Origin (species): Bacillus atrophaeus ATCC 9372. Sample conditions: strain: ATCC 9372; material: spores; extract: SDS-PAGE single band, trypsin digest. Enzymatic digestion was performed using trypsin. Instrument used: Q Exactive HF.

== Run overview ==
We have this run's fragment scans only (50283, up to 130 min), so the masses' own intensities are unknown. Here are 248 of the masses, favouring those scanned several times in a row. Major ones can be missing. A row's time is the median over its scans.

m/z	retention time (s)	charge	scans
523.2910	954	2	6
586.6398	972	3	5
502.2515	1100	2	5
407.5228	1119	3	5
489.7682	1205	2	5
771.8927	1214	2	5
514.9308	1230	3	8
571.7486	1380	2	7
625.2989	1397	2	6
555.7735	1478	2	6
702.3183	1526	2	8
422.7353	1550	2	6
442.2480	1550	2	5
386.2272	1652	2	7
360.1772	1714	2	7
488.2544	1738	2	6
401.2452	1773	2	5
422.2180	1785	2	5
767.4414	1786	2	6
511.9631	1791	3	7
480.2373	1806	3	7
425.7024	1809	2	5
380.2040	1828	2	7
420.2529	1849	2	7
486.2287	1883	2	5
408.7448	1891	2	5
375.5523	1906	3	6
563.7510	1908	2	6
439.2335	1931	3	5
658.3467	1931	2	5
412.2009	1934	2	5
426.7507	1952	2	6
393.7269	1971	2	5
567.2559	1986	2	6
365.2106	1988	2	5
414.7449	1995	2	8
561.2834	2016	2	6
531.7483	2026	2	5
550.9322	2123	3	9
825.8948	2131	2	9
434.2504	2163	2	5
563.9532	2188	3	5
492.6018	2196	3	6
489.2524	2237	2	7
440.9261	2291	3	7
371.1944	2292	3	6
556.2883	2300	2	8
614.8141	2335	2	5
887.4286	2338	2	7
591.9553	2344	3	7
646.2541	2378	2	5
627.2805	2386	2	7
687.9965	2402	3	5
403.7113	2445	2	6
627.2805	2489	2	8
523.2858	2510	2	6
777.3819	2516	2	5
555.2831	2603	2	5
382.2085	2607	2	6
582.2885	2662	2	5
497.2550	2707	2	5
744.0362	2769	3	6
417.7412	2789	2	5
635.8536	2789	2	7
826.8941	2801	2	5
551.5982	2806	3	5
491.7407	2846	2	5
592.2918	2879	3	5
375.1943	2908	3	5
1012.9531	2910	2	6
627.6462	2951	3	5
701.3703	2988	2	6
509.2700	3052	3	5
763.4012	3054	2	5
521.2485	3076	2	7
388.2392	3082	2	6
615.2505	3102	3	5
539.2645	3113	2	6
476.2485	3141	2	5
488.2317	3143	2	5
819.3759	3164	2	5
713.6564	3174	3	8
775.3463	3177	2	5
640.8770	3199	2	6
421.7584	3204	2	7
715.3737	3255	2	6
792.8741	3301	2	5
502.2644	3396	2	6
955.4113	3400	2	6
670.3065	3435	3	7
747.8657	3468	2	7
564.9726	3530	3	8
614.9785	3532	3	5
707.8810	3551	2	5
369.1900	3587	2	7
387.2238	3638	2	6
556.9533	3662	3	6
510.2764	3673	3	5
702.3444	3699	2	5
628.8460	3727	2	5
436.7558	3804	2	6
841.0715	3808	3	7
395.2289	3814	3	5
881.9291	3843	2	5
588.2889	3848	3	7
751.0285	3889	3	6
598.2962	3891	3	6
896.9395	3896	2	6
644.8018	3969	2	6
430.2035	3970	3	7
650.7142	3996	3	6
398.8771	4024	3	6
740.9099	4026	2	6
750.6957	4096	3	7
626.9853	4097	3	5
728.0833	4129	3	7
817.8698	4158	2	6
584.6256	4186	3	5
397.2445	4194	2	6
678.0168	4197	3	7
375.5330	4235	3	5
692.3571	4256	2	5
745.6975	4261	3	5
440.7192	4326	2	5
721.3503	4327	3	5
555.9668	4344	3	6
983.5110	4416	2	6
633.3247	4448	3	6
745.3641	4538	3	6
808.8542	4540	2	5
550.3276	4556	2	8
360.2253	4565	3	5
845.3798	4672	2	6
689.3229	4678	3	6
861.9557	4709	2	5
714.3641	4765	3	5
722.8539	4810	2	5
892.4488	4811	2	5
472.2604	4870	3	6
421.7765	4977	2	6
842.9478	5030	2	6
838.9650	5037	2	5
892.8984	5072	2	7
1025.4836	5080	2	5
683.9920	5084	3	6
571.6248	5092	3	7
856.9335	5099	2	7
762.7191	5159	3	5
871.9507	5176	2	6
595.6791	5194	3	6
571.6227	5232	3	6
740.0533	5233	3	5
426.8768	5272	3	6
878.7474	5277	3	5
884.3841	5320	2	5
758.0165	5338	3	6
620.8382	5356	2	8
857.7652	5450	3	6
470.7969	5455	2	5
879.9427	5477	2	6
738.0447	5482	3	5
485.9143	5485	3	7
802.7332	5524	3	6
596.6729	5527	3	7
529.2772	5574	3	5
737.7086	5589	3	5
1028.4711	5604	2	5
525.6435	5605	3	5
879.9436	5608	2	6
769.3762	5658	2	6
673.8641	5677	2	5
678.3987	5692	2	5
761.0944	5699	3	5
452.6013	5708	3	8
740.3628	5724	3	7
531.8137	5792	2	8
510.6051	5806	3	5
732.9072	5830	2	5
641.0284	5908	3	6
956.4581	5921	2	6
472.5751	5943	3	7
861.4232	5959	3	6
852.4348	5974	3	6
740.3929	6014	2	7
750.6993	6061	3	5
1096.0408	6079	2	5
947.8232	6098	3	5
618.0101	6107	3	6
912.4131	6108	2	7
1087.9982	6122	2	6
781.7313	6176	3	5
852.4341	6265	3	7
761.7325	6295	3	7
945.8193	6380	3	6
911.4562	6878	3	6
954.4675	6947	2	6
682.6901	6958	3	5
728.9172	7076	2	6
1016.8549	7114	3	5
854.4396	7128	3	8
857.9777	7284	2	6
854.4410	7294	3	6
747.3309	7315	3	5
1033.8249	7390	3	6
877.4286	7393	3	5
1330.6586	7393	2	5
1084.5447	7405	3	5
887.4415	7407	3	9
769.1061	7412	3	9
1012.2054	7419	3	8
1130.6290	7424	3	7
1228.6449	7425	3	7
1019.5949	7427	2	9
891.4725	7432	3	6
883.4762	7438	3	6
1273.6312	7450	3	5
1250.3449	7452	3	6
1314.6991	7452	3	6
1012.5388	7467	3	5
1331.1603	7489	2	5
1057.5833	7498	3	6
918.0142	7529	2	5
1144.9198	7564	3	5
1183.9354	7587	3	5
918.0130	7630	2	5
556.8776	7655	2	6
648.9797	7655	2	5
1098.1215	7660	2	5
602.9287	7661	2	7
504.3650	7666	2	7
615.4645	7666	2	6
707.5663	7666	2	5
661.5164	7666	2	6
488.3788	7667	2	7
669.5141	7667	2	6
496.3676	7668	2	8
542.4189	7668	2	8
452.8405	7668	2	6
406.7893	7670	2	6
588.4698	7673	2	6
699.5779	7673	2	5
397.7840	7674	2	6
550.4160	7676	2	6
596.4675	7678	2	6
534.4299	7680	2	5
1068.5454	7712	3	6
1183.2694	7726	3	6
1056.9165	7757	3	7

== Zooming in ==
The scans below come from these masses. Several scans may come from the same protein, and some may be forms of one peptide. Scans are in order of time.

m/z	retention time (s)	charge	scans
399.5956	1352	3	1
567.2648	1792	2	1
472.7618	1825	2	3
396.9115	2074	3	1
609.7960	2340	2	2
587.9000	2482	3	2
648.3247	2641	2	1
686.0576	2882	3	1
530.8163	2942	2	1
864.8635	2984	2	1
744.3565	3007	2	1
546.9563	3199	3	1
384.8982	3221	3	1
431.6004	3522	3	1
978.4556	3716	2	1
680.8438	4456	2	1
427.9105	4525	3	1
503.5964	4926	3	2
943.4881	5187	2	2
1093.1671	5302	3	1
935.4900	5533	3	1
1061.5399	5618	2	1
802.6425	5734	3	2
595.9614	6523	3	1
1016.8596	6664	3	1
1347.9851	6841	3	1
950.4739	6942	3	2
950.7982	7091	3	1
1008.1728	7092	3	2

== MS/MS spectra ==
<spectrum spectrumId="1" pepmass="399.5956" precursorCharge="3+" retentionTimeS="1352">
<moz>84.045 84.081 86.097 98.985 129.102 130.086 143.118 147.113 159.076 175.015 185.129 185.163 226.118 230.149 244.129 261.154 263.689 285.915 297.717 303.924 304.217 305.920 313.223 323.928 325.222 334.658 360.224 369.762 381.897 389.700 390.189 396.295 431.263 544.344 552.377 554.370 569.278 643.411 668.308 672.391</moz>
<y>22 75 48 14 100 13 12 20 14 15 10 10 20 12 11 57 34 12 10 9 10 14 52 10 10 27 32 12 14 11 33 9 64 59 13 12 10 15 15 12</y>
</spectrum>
Candidate: TKKPVVLAVNK (prob. 99%)
Protein: GTPase Der (engA, A0ABN3ZB85)
What each peak is:
84.081: K-NH3 immonium
86.097: L/I immonium
129.102: y1-H2O
130.086: y1-NH3
147.113: y1
230.149: b2
244.129: y2-NH3
261.154: y2
325.222: internal-KPV
360.224: y3
431.263: y4
544.344: y5
554.370: b5
643.411: y6

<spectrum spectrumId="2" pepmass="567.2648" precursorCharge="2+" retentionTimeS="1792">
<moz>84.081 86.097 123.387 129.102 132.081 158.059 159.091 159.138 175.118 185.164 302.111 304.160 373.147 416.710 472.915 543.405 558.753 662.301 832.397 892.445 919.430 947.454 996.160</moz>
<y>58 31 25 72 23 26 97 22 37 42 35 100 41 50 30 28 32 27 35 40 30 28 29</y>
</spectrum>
Candidate: WDAVDKDER (prob. 99%)
Protein: GTPase Der (engA, A0ABN3ZB85)
What each peak is:
84.081: K-NH3 immonium
159.091: W immonium
175.118: y1
302.111: b2
304.160: y2
373.147: b3
416.710: y7²⁺
558.753: precursor-NH3²⁺
662.301: y5

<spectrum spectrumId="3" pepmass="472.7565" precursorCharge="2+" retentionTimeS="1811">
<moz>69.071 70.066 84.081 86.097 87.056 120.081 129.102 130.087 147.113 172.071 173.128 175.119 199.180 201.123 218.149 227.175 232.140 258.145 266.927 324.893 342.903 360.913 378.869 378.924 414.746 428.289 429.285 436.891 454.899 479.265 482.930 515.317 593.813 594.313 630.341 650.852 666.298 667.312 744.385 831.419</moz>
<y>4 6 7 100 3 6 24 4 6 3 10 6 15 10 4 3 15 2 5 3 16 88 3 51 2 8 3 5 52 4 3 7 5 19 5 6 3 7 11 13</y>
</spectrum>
Candidate: ISNDSPIAK (prob. 99%)
Protein: Transcription elongation factor GreA (greA, A0ABM5LZL2)
What each peak is:
70.066: P immonium
84.081: K-NH3 immonium
86.097: L/I immonium
87.056: N immonium
129.102: y1-H2O
130.087: y1-NH3
147.113: y1
173.128: a2
201.123: b2
218.149: y2
428.289: y4
515.317: y5
630.341: y6
744.385: y7
831.419: y8

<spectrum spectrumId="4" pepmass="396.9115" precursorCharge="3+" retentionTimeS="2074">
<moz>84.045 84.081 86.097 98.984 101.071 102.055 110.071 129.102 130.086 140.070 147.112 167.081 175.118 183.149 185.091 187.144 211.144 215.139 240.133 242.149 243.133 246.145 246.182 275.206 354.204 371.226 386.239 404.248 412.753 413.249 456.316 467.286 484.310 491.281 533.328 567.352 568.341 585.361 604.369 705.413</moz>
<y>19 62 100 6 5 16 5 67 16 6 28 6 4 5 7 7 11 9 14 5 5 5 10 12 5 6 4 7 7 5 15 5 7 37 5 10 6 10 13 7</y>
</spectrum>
Candidate: KIEITLSEKK (prob. 99%)
Protein: NAD kinase (ppnK, A0ABM5M019)
What each peak is:
84.045: E-H2O immonium
84.081: K-NH3 immonium
86.097: L/I immonium
102.055: E immonium
129.102: y1-H2O
130.086: y1-NH3
147.112: y1
187.144: internal-IT-CO
215.139: internal-IT
243.133: internal-IE
246.145: y4²⁺
275.206: y2
354.204: b3-NH3
371.226: b3
386.239: y3-H2O
404.248: y3
456.316: a4
467.286: b4-NH3
484.310: b4
491.281: y4
567.352: b5-H2O
568.341: b5-NH3
585.361: b5
604.369: y5
705.413: y6

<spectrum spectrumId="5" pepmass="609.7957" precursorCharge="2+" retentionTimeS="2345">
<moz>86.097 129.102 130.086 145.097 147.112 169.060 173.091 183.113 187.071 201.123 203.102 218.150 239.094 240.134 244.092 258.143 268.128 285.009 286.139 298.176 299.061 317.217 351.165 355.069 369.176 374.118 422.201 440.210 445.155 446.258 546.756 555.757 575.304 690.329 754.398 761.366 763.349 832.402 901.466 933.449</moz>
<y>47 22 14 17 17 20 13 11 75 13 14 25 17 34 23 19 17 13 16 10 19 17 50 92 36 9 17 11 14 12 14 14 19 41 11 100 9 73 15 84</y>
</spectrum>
Candidate: EGVTAADEEVAK (prob. 99%)
Protein: GTPase Der (engA, A0ABN3ZB85)
What each peak is:
129.102: y1-H2O
130.086: y1-NH3
145.097: internal-TA-CO
147.112: y1
169.060: b2-H2O
173.091: internal-TA
187.071: b2
201.123: y2-NH3
218.150: y2
258.143: a3
268.128: b3-H2O
286.139: b3
317.217: y3
369.176: b4-H2O
374.118: internal-DEE
440.210: b5-H2O
445.155: internal-ADEE
446.258: y4
575.304: y5
690.329: y6
761.366: y7
832.402: y8
933.449: y9

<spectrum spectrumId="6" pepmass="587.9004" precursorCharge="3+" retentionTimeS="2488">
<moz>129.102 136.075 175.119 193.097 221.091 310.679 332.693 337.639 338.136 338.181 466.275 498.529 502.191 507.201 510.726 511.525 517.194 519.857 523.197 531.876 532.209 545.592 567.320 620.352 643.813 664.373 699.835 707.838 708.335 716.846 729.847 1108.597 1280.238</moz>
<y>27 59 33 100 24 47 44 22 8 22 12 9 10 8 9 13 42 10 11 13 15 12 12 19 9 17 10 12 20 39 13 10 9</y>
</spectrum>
Candidate: no confident match

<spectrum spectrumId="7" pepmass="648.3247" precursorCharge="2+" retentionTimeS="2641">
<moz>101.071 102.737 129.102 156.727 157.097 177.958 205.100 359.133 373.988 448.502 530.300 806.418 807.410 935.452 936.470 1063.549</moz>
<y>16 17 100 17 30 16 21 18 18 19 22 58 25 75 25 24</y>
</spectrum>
Candidate: TMKEFEQNIR (prob. 90%)
Protein: GTPase Der (engA, A0ABN3ZB85)
What each peak is:
101.071: Q immonium
205.100: a2
530.300: y4
806.418: y6
935.452: y7
1063.549: y8

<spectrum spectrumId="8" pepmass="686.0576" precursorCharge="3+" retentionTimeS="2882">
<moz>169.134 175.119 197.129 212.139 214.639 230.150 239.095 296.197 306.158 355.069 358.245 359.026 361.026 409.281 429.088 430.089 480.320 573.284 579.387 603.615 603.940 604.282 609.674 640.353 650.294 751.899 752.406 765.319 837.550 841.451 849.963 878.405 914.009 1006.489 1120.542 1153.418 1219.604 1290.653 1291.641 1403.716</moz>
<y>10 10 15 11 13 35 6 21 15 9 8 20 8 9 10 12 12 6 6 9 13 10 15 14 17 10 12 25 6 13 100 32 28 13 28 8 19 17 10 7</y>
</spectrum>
Compared with scan 1, this peptide measures about 859.39 Da heavier. Shared peaks include that scan's b2. Shifted by that mass: scan 1's y1 to 1006.489 (y8 here), y2 to 1120.542 (y9 here), y3 to 1219.604 (y10 here), y4 to 1290.653 (y11 here), y5 to 1403.716 (y12 here).
Candidate: TKKPVVLAVNKLDNTEMR (prob. 99%)
Protein: GTPase Der (engA, A0ABN3ZB85)
What each peak is:
169.134: internal-PV-CO
175.119: y1
197.129: internal-PV
212.139: b2-H2O
230.150: b2
296.197: internal-PVV
306.158: y2
358.245: b3
409.281: internal-PVVL
480.320: internal-PVVLA
579.387: internal-PVVLAV
609.674: y16³⁺
650.294: y5
751.899: y13²⁺
752.406: y13²⁺ 13C
765.319: y6
837.550: b8
841.451: y15-NH3²⁺
849.963: y15²⁺
878.405: y7
914.009: y16²⁺
1006.489: y8
1120.542: y9
1219.604: y10
1290.653: y11
1403.716: y12

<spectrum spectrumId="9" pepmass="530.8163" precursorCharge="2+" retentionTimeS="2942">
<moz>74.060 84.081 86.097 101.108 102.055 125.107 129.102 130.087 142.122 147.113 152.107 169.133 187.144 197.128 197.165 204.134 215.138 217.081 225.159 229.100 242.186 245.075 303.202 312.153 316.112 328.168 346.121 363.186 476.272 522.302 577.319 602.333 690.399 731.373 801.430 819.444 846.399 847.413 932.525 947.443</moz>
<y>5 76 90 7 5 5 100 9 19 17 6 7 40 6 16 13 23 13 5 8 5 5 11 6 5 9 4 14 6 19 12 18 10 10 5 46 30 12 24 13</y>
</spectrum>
Compared with scan 4, this peptide measures about 128.09 Da lighter. Recurring here: that scan's y1. Shifted by that mass: scan 4's y4 to 363.186 (y3 here), y5 to 476.272 (y4 here), y6 to 577.319 (y5 here).
Candidate: KIEITLSEK (prob. 99%)
Protein: NAD kinase (ppnK, A0ABM5M019)
What each peak is:
74.060: T immonium
84.081: K-NH3 immonium
86.097: L/I immonium
101.108: a1
102.055: E immonium
129.102: y1-H2O
130.087: y1-NH3
147.113: y1
225.159: b2-NH3
242.186: b2
363.186: y3
476.272: y4
522.302: precursor-NH3²⁺
577.319: y5
690.399: y6
801.430: y7-H2O
819.444: y7
932.525: y8
Probably co-isolated: LTDEAPMVGK [z=2] - y2 204.134, b2 215.138, y3 303.202, y6 602.333, y7 731.373, y8 846.399, y9 947.443

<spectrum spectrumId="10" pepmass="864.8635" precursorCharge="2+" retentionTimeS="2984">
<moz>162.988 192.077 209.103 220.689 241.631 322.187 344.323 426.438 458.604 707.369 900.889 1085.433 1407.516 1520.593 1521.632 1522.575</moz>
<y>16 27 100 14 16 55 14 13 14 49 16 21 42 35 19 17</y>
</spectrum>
Candidate: AHLYC[Carbamidomethyl]DFNSDETEK (prob. 60%)
Protein: NAD kinase (ppnK, A0ABM5M019), if the peptide is right
What each peak is:
209.103: b2
322.187: b3
1407.516: y11
1520.593: y12

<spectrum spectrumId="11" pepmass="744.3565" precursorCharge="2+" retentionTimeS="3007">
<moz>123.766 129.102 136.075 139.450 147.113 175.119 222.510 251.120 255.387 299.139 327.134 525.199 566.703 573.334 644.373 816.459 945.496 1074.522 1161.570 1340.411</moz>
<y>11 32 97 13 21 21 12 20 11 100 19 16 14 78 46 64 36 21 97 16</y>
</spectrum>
Candidate: YYSEEATAPTTVR (prob. 99%)
Protein: histidine kinase (BATR1942_14420, A0ABM5M186)
What each peak is:
136.075: Y immonium
175.119: y1
299.139: a2
327.134: b2
525.199: b4-H2O
573.334: y5
644.373: y6
816.459: y8
945.496: y9
1161.570: y11

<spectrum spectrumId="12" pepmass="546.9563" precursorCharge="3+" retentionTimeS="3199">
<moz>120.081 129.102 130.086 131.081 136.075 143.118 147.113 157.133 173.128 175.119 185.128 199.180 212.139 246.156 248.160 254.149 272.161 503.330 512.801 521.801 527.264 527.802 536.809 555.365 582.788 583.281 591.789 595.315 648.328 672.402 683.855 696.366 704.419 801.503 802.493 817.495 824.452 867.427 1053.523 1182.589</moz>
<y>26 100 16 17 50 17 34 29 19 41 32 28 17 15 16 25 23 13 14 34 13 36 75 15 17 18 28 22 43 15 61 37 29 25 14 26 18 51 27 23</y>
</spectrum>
Candidate: ASIAIENDKTGVTYR picked at isotope +1 (prob. 99%)
Protein: histidine kinase (BATR1942_14420, A0ABM5M186)
What each peak is:
131.081: a2
136.075: Y immonium
157.133: internal-IA-CO
175.119: y1
185.128: internal-IA
254.149: b3-H2O
272.161: b3
527.264: y9²⁺
582.788: y10-H2O²⁺
583.281: y10-NH3²⁺
591.789: y10²⁺
595.315: y5
648.328: y11²⁺
683.855: y12²⁺
696.366: y6
824.452: y7
1053.523: y9
1182.589: y10

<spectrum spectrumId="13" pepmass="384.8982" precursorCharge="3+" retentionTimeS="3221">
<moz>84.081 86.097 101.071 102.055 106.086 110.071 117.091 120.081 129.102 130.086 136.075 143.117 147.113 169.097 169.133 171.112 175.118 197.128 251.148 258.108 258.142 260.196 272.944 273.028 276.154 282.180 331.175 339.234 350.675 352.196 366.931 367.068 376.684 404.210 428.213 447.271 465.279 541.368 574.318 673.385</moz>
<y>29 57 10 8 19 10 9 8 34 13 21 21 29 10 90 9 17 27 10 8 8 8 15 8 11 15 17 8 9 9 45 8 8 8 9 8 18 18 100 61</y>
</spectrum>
Candidate: IHTLM[Oxidation]PAIIK (prob. 99%)
Protein: GTPase Der (engA, A0ABN3ZB85)
What each peak is:
84.081: K-NH3 immonium
86.097: L/I immonium
110.071: H immonium
129.102: y1-H2O
130.086: y1-NH3
147.113: y1
251.148: b2
260.196: y2
282.180: internal-PAI
352.196: b3
447.271: b4-H2O
465.279: b4
541.368: y5

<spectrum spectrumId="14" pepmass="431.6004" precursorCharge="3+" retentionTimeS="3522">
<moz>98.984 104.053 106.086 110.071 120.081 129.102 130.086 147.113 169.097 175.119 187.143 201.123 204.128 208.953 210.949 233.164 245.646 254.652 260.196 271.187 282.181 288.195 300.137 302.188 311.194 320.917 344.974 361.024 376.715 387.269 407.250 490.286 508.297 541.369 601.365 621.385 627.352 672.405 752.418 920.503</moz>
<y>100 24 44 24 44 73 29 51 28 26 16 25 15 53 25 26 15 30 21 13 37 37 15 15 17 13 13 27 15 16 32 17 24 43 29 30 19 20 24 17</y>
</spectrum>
Compared with scan 13, this peptide measures about 140.11 Da heavier. Shared peaks include that scan's y1, y2 and y5.
Candidate: RIHTLMPAIIK (prob. 99%)
Protein: GTPase Der (engA, A0ABN3ZB85)
What each peak is:
104.053: M immonium
110.071: H immonium
129.102: y1-H2O
130.086: y1-NH3
147.113: y1
169.097: internal-PA
187.143: y3²⁺
204.128: b3²⁺
245.646: b4-H2O²⁺
254.652: b4²⁺
260.196: y2
271.187: y5²⁺
282.181: internal-PAI
300.137: internal-MPA
302.188: b5-H2O²⁺
311.194: b5²⁺
376.715: b6²⁺
407.250: b3
490.286: b4-H2O
508.297: b4
541.369: y5
621.385: b5
672.405: y6
752.418: b6
920.503: b8

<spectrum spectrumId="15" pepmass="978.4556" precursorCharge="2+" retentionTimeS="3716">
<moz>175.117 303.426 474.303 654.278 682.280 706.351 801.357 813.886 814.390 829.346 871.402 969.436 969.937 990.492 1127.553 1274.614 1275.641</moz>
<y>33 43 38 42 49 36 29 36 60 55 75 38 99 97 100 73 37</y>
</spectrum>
Candidate: VDDTNHFHC[Carbamidomethyl]LNEVSIR (prob. 99%)
Protein: NAD kinase (ppnK, A0ABM5M019)
What each peak is:
175.117: y1
474.303: y4
654.278: a6
682.280: b6
706.351: y11²⁺
813.886: y13²⁺
814.390: y13²⁺ 13C
829.346: b7
871.402: y14²⁺
969.436: precursor-H2O²⁺
969.937: precursor-NH3²⁺
990.492: y8
1127.553: y9
1274.614: y10

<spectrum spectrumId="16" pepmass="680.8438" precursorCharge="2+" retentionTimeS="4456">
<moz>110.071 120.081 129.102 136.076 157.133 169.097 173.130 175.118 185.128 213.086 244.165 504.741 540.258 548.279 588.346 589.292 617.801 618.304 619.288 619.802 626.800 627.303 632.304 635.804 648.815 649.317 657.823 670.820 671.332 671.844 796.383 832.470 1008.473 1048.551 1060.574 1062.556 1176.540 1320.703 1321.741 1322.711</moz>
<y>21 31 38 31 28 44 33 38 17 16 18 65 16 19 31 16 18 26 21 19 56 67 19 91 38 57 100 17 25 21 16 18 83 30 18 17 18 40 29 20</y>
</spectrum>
Candidate: ALPAPDFTASSAGR (prob. 90%)
Protein: Siderophore 2,3-dihydroxybenzoate-glycine-threonine trimeric ester bacillibactin synthetase (BATR1942_13800, A0ABN3ZDN4)
What each peak is:
120.081: F immonium
157.133: a2
175.118: y1
185.128: b2
504.741: y10²⁺
540.258: y11²⁺
548.279: y6
632.304: y7-NH3
671.844: precursor-H2O²⁺
1008.473: y10

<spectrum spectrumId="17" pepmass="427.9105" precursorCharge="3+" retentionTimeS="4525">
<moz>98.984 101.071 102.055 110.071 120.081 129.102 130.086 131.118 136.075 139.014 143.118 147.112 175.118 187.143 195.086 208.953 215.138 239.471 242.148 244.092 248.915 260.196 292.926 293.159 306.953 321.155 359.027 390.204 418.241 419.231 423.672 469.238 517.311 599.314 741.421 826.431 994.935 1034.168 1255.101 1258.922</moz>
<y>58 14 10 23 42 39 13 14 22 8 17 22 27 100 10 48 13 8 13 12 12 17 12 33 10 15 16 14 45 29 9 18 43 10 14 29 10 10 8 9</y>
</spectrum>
Candidate: TLLQNISHDLK (prob. 99%)
Protein: histidine kinase (BATR1942_14420, A0ABM5M186)
What each peak is:
101.071: Q immonium
110.071: H immonium
129.102: y1-H2O
130.086: y1-NH3
147.112: y1
187.143: a2
215.138: b2
260.196: y2
469.238: y8-NH3²⁺
599.314: y5
826.431: y7

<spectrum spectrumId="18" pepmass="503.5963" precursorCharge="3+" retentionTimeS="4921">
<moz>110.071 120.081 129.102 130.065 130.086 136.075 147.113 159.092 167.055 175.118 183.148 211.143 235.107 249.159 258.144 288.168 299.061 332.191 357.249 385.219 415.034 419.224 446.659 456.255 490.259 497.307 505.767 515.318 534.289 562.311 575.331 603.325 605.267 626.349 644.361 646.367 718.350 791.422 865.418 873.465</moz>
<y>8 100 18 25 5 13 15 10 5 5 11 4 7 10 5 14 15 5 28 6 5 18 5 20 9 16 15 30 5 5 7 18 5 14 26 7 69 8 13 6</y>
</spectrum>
Candidate: IRDAFDFEGTPIK (prob. 99%)
Protein: GTPase Der (engA, A0ABN3ZB85)
What each peak is:
120.081: F immonium
129.102: y1-H2O
130.086: y1-NH3
147.113: y1
183.148: internal-PI-CO
211.143: internal-PI
249.159: y5-H2O²⁺
357.249: y3
385.219: b3
456.255: b4
497.307: y5-H2O
515.318: y5
575.331: a5
603.325: b5
626.349: y6-H2O
644.361: y6
718.350: b6
791.422: y7
865.418: b7

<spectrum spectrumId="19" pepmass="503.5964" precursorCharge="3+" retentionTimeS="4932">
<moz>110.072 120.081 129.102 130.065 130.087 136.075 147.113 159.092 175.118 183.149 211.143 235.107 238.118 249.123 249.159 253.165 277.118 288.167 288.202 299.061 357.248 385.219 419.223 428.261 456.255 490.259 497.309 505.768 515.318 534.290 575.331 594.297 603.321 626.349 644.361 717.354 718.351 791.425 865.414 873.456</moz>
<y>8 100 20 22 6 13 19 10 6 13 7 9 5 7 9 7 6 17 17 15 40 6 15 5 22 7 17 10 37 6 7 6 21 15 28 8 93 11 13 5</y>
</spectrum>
The same precursor as scan 18 and at about the same time. Recurring here: that scan's b5, b6, b7, y1, y3, y5, y6 and y7.
Candidate: IRDAFDFEGTPIK (prob. 99%)
Protein: GTPase Der (engA, A0ABN3ZB85)
What each peak is:
120.081: F immonium
129.102: y1-H2O
130.087: y1-NH3
147.113: y1
183.149: internal-PI-CO
211.143: internal-PI
249.123: internal-FE-CO
249.159: y5-H2O²⁺
253.165: b2-NH3
277.118: internal-FE
357.248: y3
385.219: b3
428.261: a4
456.255: b4
497.309: y5-H2O
515.318: y5
575.331: a5
603.321: b5
626.349: y6-H2O
644.361: y6
718.351: b6
791.425: y7
865.414: b7

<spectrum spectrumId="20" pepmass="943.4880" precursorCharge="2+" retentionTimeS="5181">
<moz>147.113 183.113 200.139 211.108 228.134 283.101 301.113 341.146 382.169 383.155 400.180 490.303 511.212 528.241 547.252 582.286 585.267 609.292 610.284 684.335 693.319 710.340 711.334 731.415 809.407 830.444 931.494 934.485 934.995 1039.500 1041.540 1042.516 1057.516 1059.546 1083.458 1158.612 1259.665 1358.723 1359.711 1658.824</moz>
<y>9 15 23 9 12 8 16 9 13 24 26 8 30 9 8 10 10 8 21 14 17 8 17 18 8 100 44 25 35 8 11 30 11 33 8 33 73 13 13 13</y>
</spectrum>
Candidate: QVGDQVTVQTPGGEMLVK (prob. 99%)
Protein: Transcription elongation factor GreA (greA, A0ABM5LZL2)
What each peak is:
147.113: y1
200.139: a2
211.108: b2-NH3
228.134: b2
301.113: internal-GDQ
341.146: internal-PGGE
382.169: b4-H2O
383.155: b4-NH3
400.180: b4
490.303: y4
511.212: b5-NH3
528.241: b5
585.267: internal-PGGEML
609.292: b6-H2O
610.284: b6-NH3
710.340: b7-H2O
711.334: b7-NH3
809.407: b8-H2O
830.444: y8
931.494: y9
934.485: precursor-H2O²⁺
1039.500: b10-NH3
1041.540: y10-H2O
1042.516: y10-NH3
1059.546: y10
1158.612: y11
1259.665: y12
1358.723: y13
1658.824: y16

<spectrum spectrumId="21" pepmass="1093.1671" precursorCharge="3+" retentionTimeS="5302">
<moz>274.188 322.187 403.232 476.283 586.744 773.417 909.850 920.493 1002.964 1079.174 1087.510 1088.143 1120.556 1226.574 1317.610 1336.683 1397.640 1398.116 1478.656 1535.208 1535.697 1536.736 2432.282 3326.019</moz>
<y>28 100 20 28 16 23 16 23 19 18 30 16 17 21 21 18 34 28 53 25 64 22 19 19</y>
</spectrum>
Candidate: AHLYC[Carbamidomethyl]DFNSDETEKMTDATKFEQIEVR (prob. 60%)
Protein: NAD kinase (ppnK, A0ABM5M019), if the peptide is right
What each peak is:
274.188: y2
322.187: b3
403.232: y3
773.417: y6
920.493: y7
1478.656: y24²⁺
1535.208: y25²⁺
1535.697: y25²⁺ 13C

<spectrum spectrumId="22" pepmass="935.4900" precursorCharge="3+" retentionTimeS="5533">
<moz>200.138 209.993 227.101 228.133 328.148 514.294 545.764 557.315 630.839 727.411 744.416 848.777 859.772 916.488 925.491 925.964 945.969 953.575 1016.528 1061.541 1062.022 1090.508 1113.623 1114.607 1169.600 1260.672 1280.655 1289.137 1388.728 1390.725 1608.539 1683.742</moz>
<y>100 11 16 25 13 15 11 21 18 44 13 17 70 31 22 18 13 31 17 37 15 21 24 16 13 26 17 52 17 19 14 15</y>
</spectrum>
Candidate: NIPETKYNEEVVQFC[Carbamidomethyl]LIGRPNVGK (prob. 90%)
Protein: GTPase Der (engA, A0ABN3ZB85)
What each peak is:
200.138: a2
227.101: internal-PE
228.133: b2
328.148: internal-PET
514.294: y5
557.315: y10²⁺
630.839: y11²⁺
727.411: y7
744.416: y13²⁺
859.772: y22³⁺
953.575: y9
1061.541: y18²⁺
1113.623: y10
1260.672: y11
1280.655: y22-NH3²⁺
1289.137: y22²⁺
1388.728: y12

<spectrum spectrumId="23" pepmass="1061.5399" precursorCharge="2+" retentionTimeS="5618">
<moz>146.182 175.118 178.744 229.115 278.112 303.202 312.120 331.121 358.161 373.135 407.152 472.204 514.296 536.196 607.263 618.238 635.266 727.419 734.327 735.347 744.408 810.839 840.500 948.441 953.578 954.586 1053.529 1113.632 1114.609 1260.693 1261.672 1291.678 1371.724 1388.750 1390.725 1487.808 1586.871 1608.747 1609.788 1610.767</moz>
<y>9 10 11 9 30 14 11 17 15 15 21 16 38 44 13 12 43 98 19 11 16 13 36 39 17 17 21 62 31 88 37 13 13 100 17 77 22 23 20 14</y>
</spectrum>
Relative to scan 22, the neutral mass is about 682.38 Da lighter. Shared peaks include scan 22's y5, y7, y9, y10, y11, y12 and y13²⁺.
Candidate: YNEEVVQFC[Carbamidomethyl]LIGRPNVGK (prob. 99%)
Protein: GTPase Der (engA, A0ABN3ZB85)
What each peak is:
229.115: internal-EV
278.112: b2
303.202: y3
358.161: internal-EEV
373.135: internal-NEE
407.152: b3
472.204: internal-NEEV
514.296: y5
536.196: b4
618.238: b5-NH3
635.266: b5
727.419: y7
734.327: b6
744.408: y13²⁺
840.500: y8
953.578: y9
954.586: y9 13C
1113.632: y10
1260.693: y11
1371.724: y12-NH3
1388.750: y12
1487.808: y13
1586.871: y14

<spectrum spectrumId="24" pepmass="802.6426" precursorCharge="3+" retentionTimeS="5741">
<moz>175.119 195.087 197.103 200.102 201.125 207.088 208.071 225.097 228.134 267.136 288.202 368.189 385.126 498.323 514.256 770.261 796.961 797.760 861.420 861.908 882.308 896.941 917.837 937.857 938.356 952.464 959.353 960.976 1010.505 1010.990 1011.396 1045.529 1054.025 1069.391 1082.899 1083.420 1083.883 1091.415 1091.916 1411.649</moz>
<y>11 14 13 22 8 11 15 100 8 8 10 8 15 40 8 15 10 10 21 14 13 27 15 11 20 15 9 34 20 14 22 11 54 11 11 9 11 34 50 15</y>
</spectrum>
Candidate: no confident match

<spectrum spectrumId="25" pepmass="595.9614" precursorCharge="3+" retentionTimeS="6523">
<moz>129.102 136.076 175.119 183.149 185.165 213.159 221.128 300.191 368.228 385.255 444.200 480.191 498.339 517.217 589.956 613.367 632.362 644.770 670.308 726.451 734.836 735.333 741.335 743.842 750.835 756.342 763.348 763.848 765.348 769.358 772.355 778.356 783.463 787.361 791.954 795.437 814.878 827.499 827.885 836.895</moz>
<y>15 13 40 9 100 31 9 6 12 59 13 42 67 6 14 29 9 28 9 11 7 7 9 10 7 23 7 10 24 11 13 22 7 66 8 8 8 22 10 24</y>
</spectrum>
Candidate: no confident match

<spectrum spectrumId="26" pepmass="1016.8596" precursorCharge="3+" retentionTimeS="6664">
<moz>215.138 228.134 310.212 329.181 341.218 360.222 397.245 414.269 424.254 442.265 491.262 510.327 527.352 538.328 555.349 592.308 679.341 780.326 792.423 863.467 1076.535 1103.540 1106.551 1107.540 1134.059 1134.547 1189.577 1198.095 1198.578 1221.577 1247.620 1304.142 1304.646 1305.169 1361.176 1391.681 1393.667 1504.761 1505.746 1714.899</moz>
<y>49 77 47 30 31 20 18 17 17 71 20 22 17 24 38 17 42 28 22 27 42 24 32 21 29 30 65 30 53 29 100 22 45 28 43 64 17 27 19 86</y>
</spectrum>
Candidate: LTLNIVQDGNEHPIIGLDNEALSTMNVK (prob. 99%)
Protein: NAD kinase (ppnK, A0ABM5M019)
What each peak is:
215.138: b2
228.134: internal-LN
310.212: b3-H2O
329.181: internal-TLN
341.218: internal-LNI
360.222: y3
414.269: a4
424.254: b4-H2O
442.265: b4
491.262: y4
527.352: a5
538.328: b5-NH3
555.349: b5
592.308: y5
679.341: y6
792.423: y7
863.467: y8
1076.535: y20²⁺
1106.551: y10
1134.059: y21²⁺
1189.577: y22-NH3²⁺
1198.095: y22²⁺
1221.577: y11
1247.620: y23²⁺
1304.142: y24²⁺
1304.646: y24²⁺ 13C
1361.176: y25²⁺
1391.681: y13
1393.667: b26-NH3²⁺
1504.761: y14
1714.899: b16

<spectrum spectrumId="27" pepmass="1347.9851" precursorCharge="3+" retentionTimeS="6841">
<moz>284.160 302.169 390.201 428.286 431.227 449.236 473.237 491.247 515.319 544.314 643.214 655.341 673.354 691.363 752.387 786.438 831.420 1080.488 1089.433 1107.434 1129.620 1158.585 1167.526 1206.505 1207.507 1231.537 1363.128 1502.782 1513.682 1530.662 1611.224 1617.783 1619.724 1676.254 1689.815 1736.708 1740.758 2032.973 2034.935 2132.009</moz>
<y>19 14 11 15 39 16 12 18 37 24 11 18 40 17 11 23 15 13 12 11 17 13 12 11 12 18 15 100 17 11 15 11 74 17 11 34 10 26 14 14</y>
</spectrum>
Compared with scan 3, the neutral mass is about 3097.44 Da heavier. Recurring here: scan 3's y4, y5 and y8.
Candidate: TVTFIELPDGDEESYTIVGSAEADPFEGKISNDSPIAK (prob. 90%)
Protein: Transcription elongation factor GreA (greA, A0ABM5LZL2)
What each peak is:
284.160: b3-H2O
302.169: b3
390.201: internal-FIE
428.286: y4
431.227: b4-H2O
449.236: b4
491.247: internal-TFIE
515.319: y5
544.314: b5-H2O
643.214: internal-PDGDEE
673.354: b6-H2O
691.363: b6
786.438: b7-H2O
831.420: y8
1129.620: y11
1502.782: y14
1513.682: y29²⁺
1611.224: y31-NH3²⁺
1617.783: y15
1619.724: y31²⁺
2032.973: y20
2132.009: y21

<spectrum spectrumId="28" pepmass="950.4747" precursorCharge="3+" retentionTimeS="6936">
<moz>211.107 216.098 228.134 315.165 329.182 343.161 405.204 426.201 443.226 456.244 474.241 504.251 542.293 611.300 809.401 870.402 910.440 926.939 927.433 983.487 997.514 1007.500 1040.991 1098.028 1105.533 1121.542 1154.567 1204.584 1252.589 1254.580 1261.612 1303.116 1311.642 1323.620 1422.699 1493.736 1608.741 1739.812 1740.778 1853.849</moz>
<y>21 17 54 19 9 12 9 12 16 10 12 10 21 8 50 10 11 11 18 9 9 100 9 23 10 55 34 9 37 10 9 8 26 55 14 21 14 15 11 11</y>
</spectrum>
Candidate: VQTNVLNDIIMDAVAMNPTPTHNGQR (prob. 99%)
Protein: GTPase Der (engA, A0ABN3ZB85)
What each peak is:
211.107: b2-NH3
216.098: internal-TN
228.134: b2
315.165: internal-TNV
329.182: b3
343.161: internal-LND
405.204: y7²⁺
426.201: b4-NH3
443.226: b4
456.244: internal-LNDI
474.241: y4
504.251: y9²⁺
542.293: b5
611.300: y5
809.401: y7
870.402: y16²⁺
910.440: y8
926.939: y17²⁺
927.433: y17²⁺ 13C
983.487: y18²⁺
1007.500: y9
1040.991: y19²⁺
1098.028: y20²⁺
1121.542: y10
1154.567: y21²⁺
1252.589: y11
1303.116: y24-NH3²⁺
1311.642: y24²⁺
1323.620: y12
1422.699: y13
1493.736: y14
1608.741: y15
1739.812: y16

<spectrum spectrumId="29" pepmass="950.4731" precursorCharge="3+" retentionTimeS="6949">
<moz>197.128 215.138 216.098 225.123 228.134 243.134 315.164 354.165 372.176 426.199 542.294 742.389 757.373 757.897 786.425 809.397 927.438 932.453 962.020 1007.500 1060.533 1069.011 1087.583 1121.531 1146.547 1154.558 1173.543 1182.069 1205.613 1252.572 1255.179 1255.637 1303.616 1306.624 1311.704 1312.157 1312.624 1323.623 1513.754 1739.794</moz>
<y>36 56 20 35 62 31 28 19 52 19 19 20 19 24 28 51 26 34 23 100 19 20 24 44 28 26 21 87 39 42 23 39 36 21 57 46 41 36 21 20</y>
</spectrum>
The same precursor as scan 28 and at about the same time. Shared peaks include scan 28's b5, y7, y9, y10, y11, y12, y16 and y21²⁺.
Candidate: VQTNVLNDIIMDAVAMNPTPTHNGQR (prob. 90%)
Protein: GTPase Der (engA, A0ABN3ZB85)
What each peak is:
228.134: b2
315.164: internal-TNV
426.199: b4-NH3
542.294: b5
809.397: y7
1007.500: y9
1121.531: y10
1154.558: y21²⁺
1252.572: y11
1323.623: y12
1739.794: y16

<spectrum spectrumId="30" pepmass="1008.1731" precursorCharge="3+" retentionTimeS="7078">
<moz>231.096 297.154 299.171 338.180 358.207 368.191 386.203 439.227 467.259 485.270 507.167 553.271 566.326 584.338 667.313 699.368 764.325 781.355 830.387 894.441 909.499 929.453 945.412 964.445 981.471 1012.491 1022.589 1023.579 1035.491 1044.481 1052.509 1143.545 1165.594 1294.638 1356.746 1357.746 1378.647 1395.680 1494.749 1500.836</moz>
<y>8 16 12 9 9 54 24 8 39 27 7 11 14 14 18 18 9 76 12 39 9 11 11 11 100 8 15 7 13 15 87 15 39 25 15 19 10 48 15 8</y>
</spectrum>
Candidate: SVAGAVVDPLLSC[Carbamidomethyl]MQVTELASLNNNTYR (prob. 99%)
Protein: NAD kinase (ppnK, A0ABM5M019)
What each peak is:
231.096: internal-TE
297.154: b4-H2O
299.171: internal-VAGA
338.180: y2
358.207: a5
368.191: b5-H2O
386.203: b5
439.227: y3
467.259: b6-H2O
485.270: b6
507.167: internal-SC[Carbamidomethyl]MQ
553.271: y4
566.326: b7-H2O
584.338: b7
667.313: y5
699.368: b8
764.325: y6-NH3
781.355: y6
894.441: y7
909.499: b10
964.445: y8-NH3
981.471: y8
1022.589: b11
1035.491: y9-NH3
1052.509: y9
1165.594: y10
1294.638: y11
1378.647: y12-NH3
1395.680: y12
1494.749: y13

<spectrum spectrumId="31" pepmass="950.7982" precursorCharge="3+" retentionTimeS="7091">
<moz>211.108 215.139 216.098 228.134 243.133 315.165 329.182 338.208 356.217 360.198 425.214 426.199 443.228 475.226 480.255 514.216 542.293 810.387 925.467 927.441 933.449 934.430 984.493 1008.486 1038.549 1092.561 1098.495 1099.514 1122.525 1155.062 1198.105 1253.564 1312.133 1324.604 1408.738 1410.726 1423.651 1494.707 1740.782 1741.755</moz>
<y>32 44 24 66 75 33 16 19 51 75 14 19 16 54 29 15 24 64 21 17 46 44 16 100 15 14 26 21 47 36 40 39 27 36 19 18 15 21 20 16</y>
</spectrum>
Against scan 28, the neutral mass is about 0.97 Da heavier. The peaks in common include that scan's b2, b3, b4 and b5. Moved by the same mass: scan 28's y7 to 810.387, y9 to 1008.486, y10 to 1122.525, y11 to 1253.564, y12 to 1324.604.
Candidate: VQTNVLNDIIMDAVAMNPTPTHN[Deamidated]GQR (prob. 98%)
Protein: GTPase Der (engA, A0ABN3ZB85)
What each peak is:
211.108: b2-NH3
216.098: internal-TN
228.134: b2
315.165: internal-TNV
329.182: b3
360.198: y3
425.214: b4-H2O
426.199: b4-NH3
443.228: b4
475.226: y4
542.293: b5
810.387: y7
927.441: y17²⁺
1008.486: y9
1098.495: y20²⁺
1122.525: y10
1155.062: y21²⁺
1253.564: y11
1312.133: y24²⁺
1324.604: y12
1423.651: y13
1494.707: y14
1740.782: y16

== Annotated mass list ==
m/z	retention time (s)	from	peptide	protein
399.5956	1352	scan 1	TKKPVVLAVNK	engA
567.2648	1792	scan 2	WDAVDKDER	engA
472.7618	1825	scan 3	ISNDSPIAK	greA
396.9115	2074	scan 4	KIEITLSEKK	ppnK
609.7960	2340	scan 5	EGVTAADEEVAK	engA
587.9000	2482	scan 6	unlabelled	-
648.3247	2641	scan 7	TMKEFEQNIR	engA
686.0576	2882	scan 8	TKKPVVLAVNKLDNTEMR	engA
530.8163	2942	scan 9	KIEITLSEK	ppnK
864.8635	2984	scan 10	AHLYC[Carbamidomethyl]DFNSDETEK (uncertain)	ppnK, if the peptide is right
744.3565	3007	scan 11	YYSEEATAPTTVR	histidine kinase (A0ABM5M186)
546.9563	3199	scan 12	ASIAIENDKTGVTYR picked at isotope +1	histidine kinase (A0ABM5M186)
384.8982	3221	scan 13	IHTLM[Oxidation]PAIIK	engA
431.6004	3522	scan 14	RIHTLMPAIIK	engA
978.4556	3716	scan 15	VDDTNHFHC[Carbamidomethyl]LNEVSIR	ppnK
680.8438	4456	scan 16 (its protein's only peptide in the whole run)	ALPAPDFTASSAGR	Siderophore 2,3-dihydroxybenzoate-glycine-threonine trimeric ester bacillibactin synthetase (A0ABN3ZDN4) (rests on one peptide)
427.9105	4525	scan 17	TLLQNISHDLK	histidine kinase (A0ABM5M186)
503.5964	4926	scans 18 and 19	IRDAFDFEGTPIK	engA
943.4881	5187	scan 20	QVGDQVTVQTPGGEMLVK	greA
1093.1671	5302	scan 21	AHLYC[Carbamidomethyl]DFNSDETEKMTDATKFEQIEVR (uncertain)	ppnK, if the peptide is right
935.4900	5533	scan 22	NIPETKYNEEVVQFC[Carbamidomethyl]LIGRPNVGK	engA
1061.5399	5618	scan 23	YNEEVVQFC[Carbamidomethyl]LIGRPNVGK	engA
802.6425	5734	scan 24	unlabelled	-
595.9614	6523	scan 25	unlabelled	-
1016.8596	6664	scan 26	LTLNIVQDGNEHPIIGLDNEALSTMNVK	ppnK
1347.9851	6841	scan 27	TVTFIELPDGDEESYTIVGSAEADPFEGKISNDSPIAK	greA
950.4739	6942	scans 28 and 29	VQTNVLNDIIMDAVAMNPTPTHNGQR	engA
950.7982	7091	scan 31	VQTNVLNDIIMDAVAMNPTPTHN[Deamidated]GQR	engA
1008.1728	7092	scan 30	SVAGAVVDPLLSC[Carbamidomethyl]MQVTELASLNNNTYR	ppnK

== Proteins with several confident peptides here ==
- Scans 1, 2, 5, 7, 8, 13, 14, 18, 19, 22, 23, 28, 29 and 31: 11 peptides of GTPase Der (engA, A0ABN3ZB85). These scans cover residues 94-105, 110-127, 165-188, 296-314, 335-345, 354-379 and 417-429 of its 436 residues.
- Scans 3, 20 and 27: 3 peptides of Transcription elongation factor GreA (greA, A0ABM5LZL2). These scans cover residues 93-130 and 136-153 of its 158 residues.
- Scans 4, 9, 15, 26 and 30: 5 peptides of NAD kinase (ppnK, A0ABM5M019). These scans cover residues 114-129, 169-196 and 210-247 of its 267 residues. Scans 10 and 21 may belong here too.
- Scans 11, 12 and 17: 3 peptides of histidine kinase (BATR1942_14420, A0ABM5M186). These scans cover residues 65-77, 243-253 and 432-446 of its 452 residues.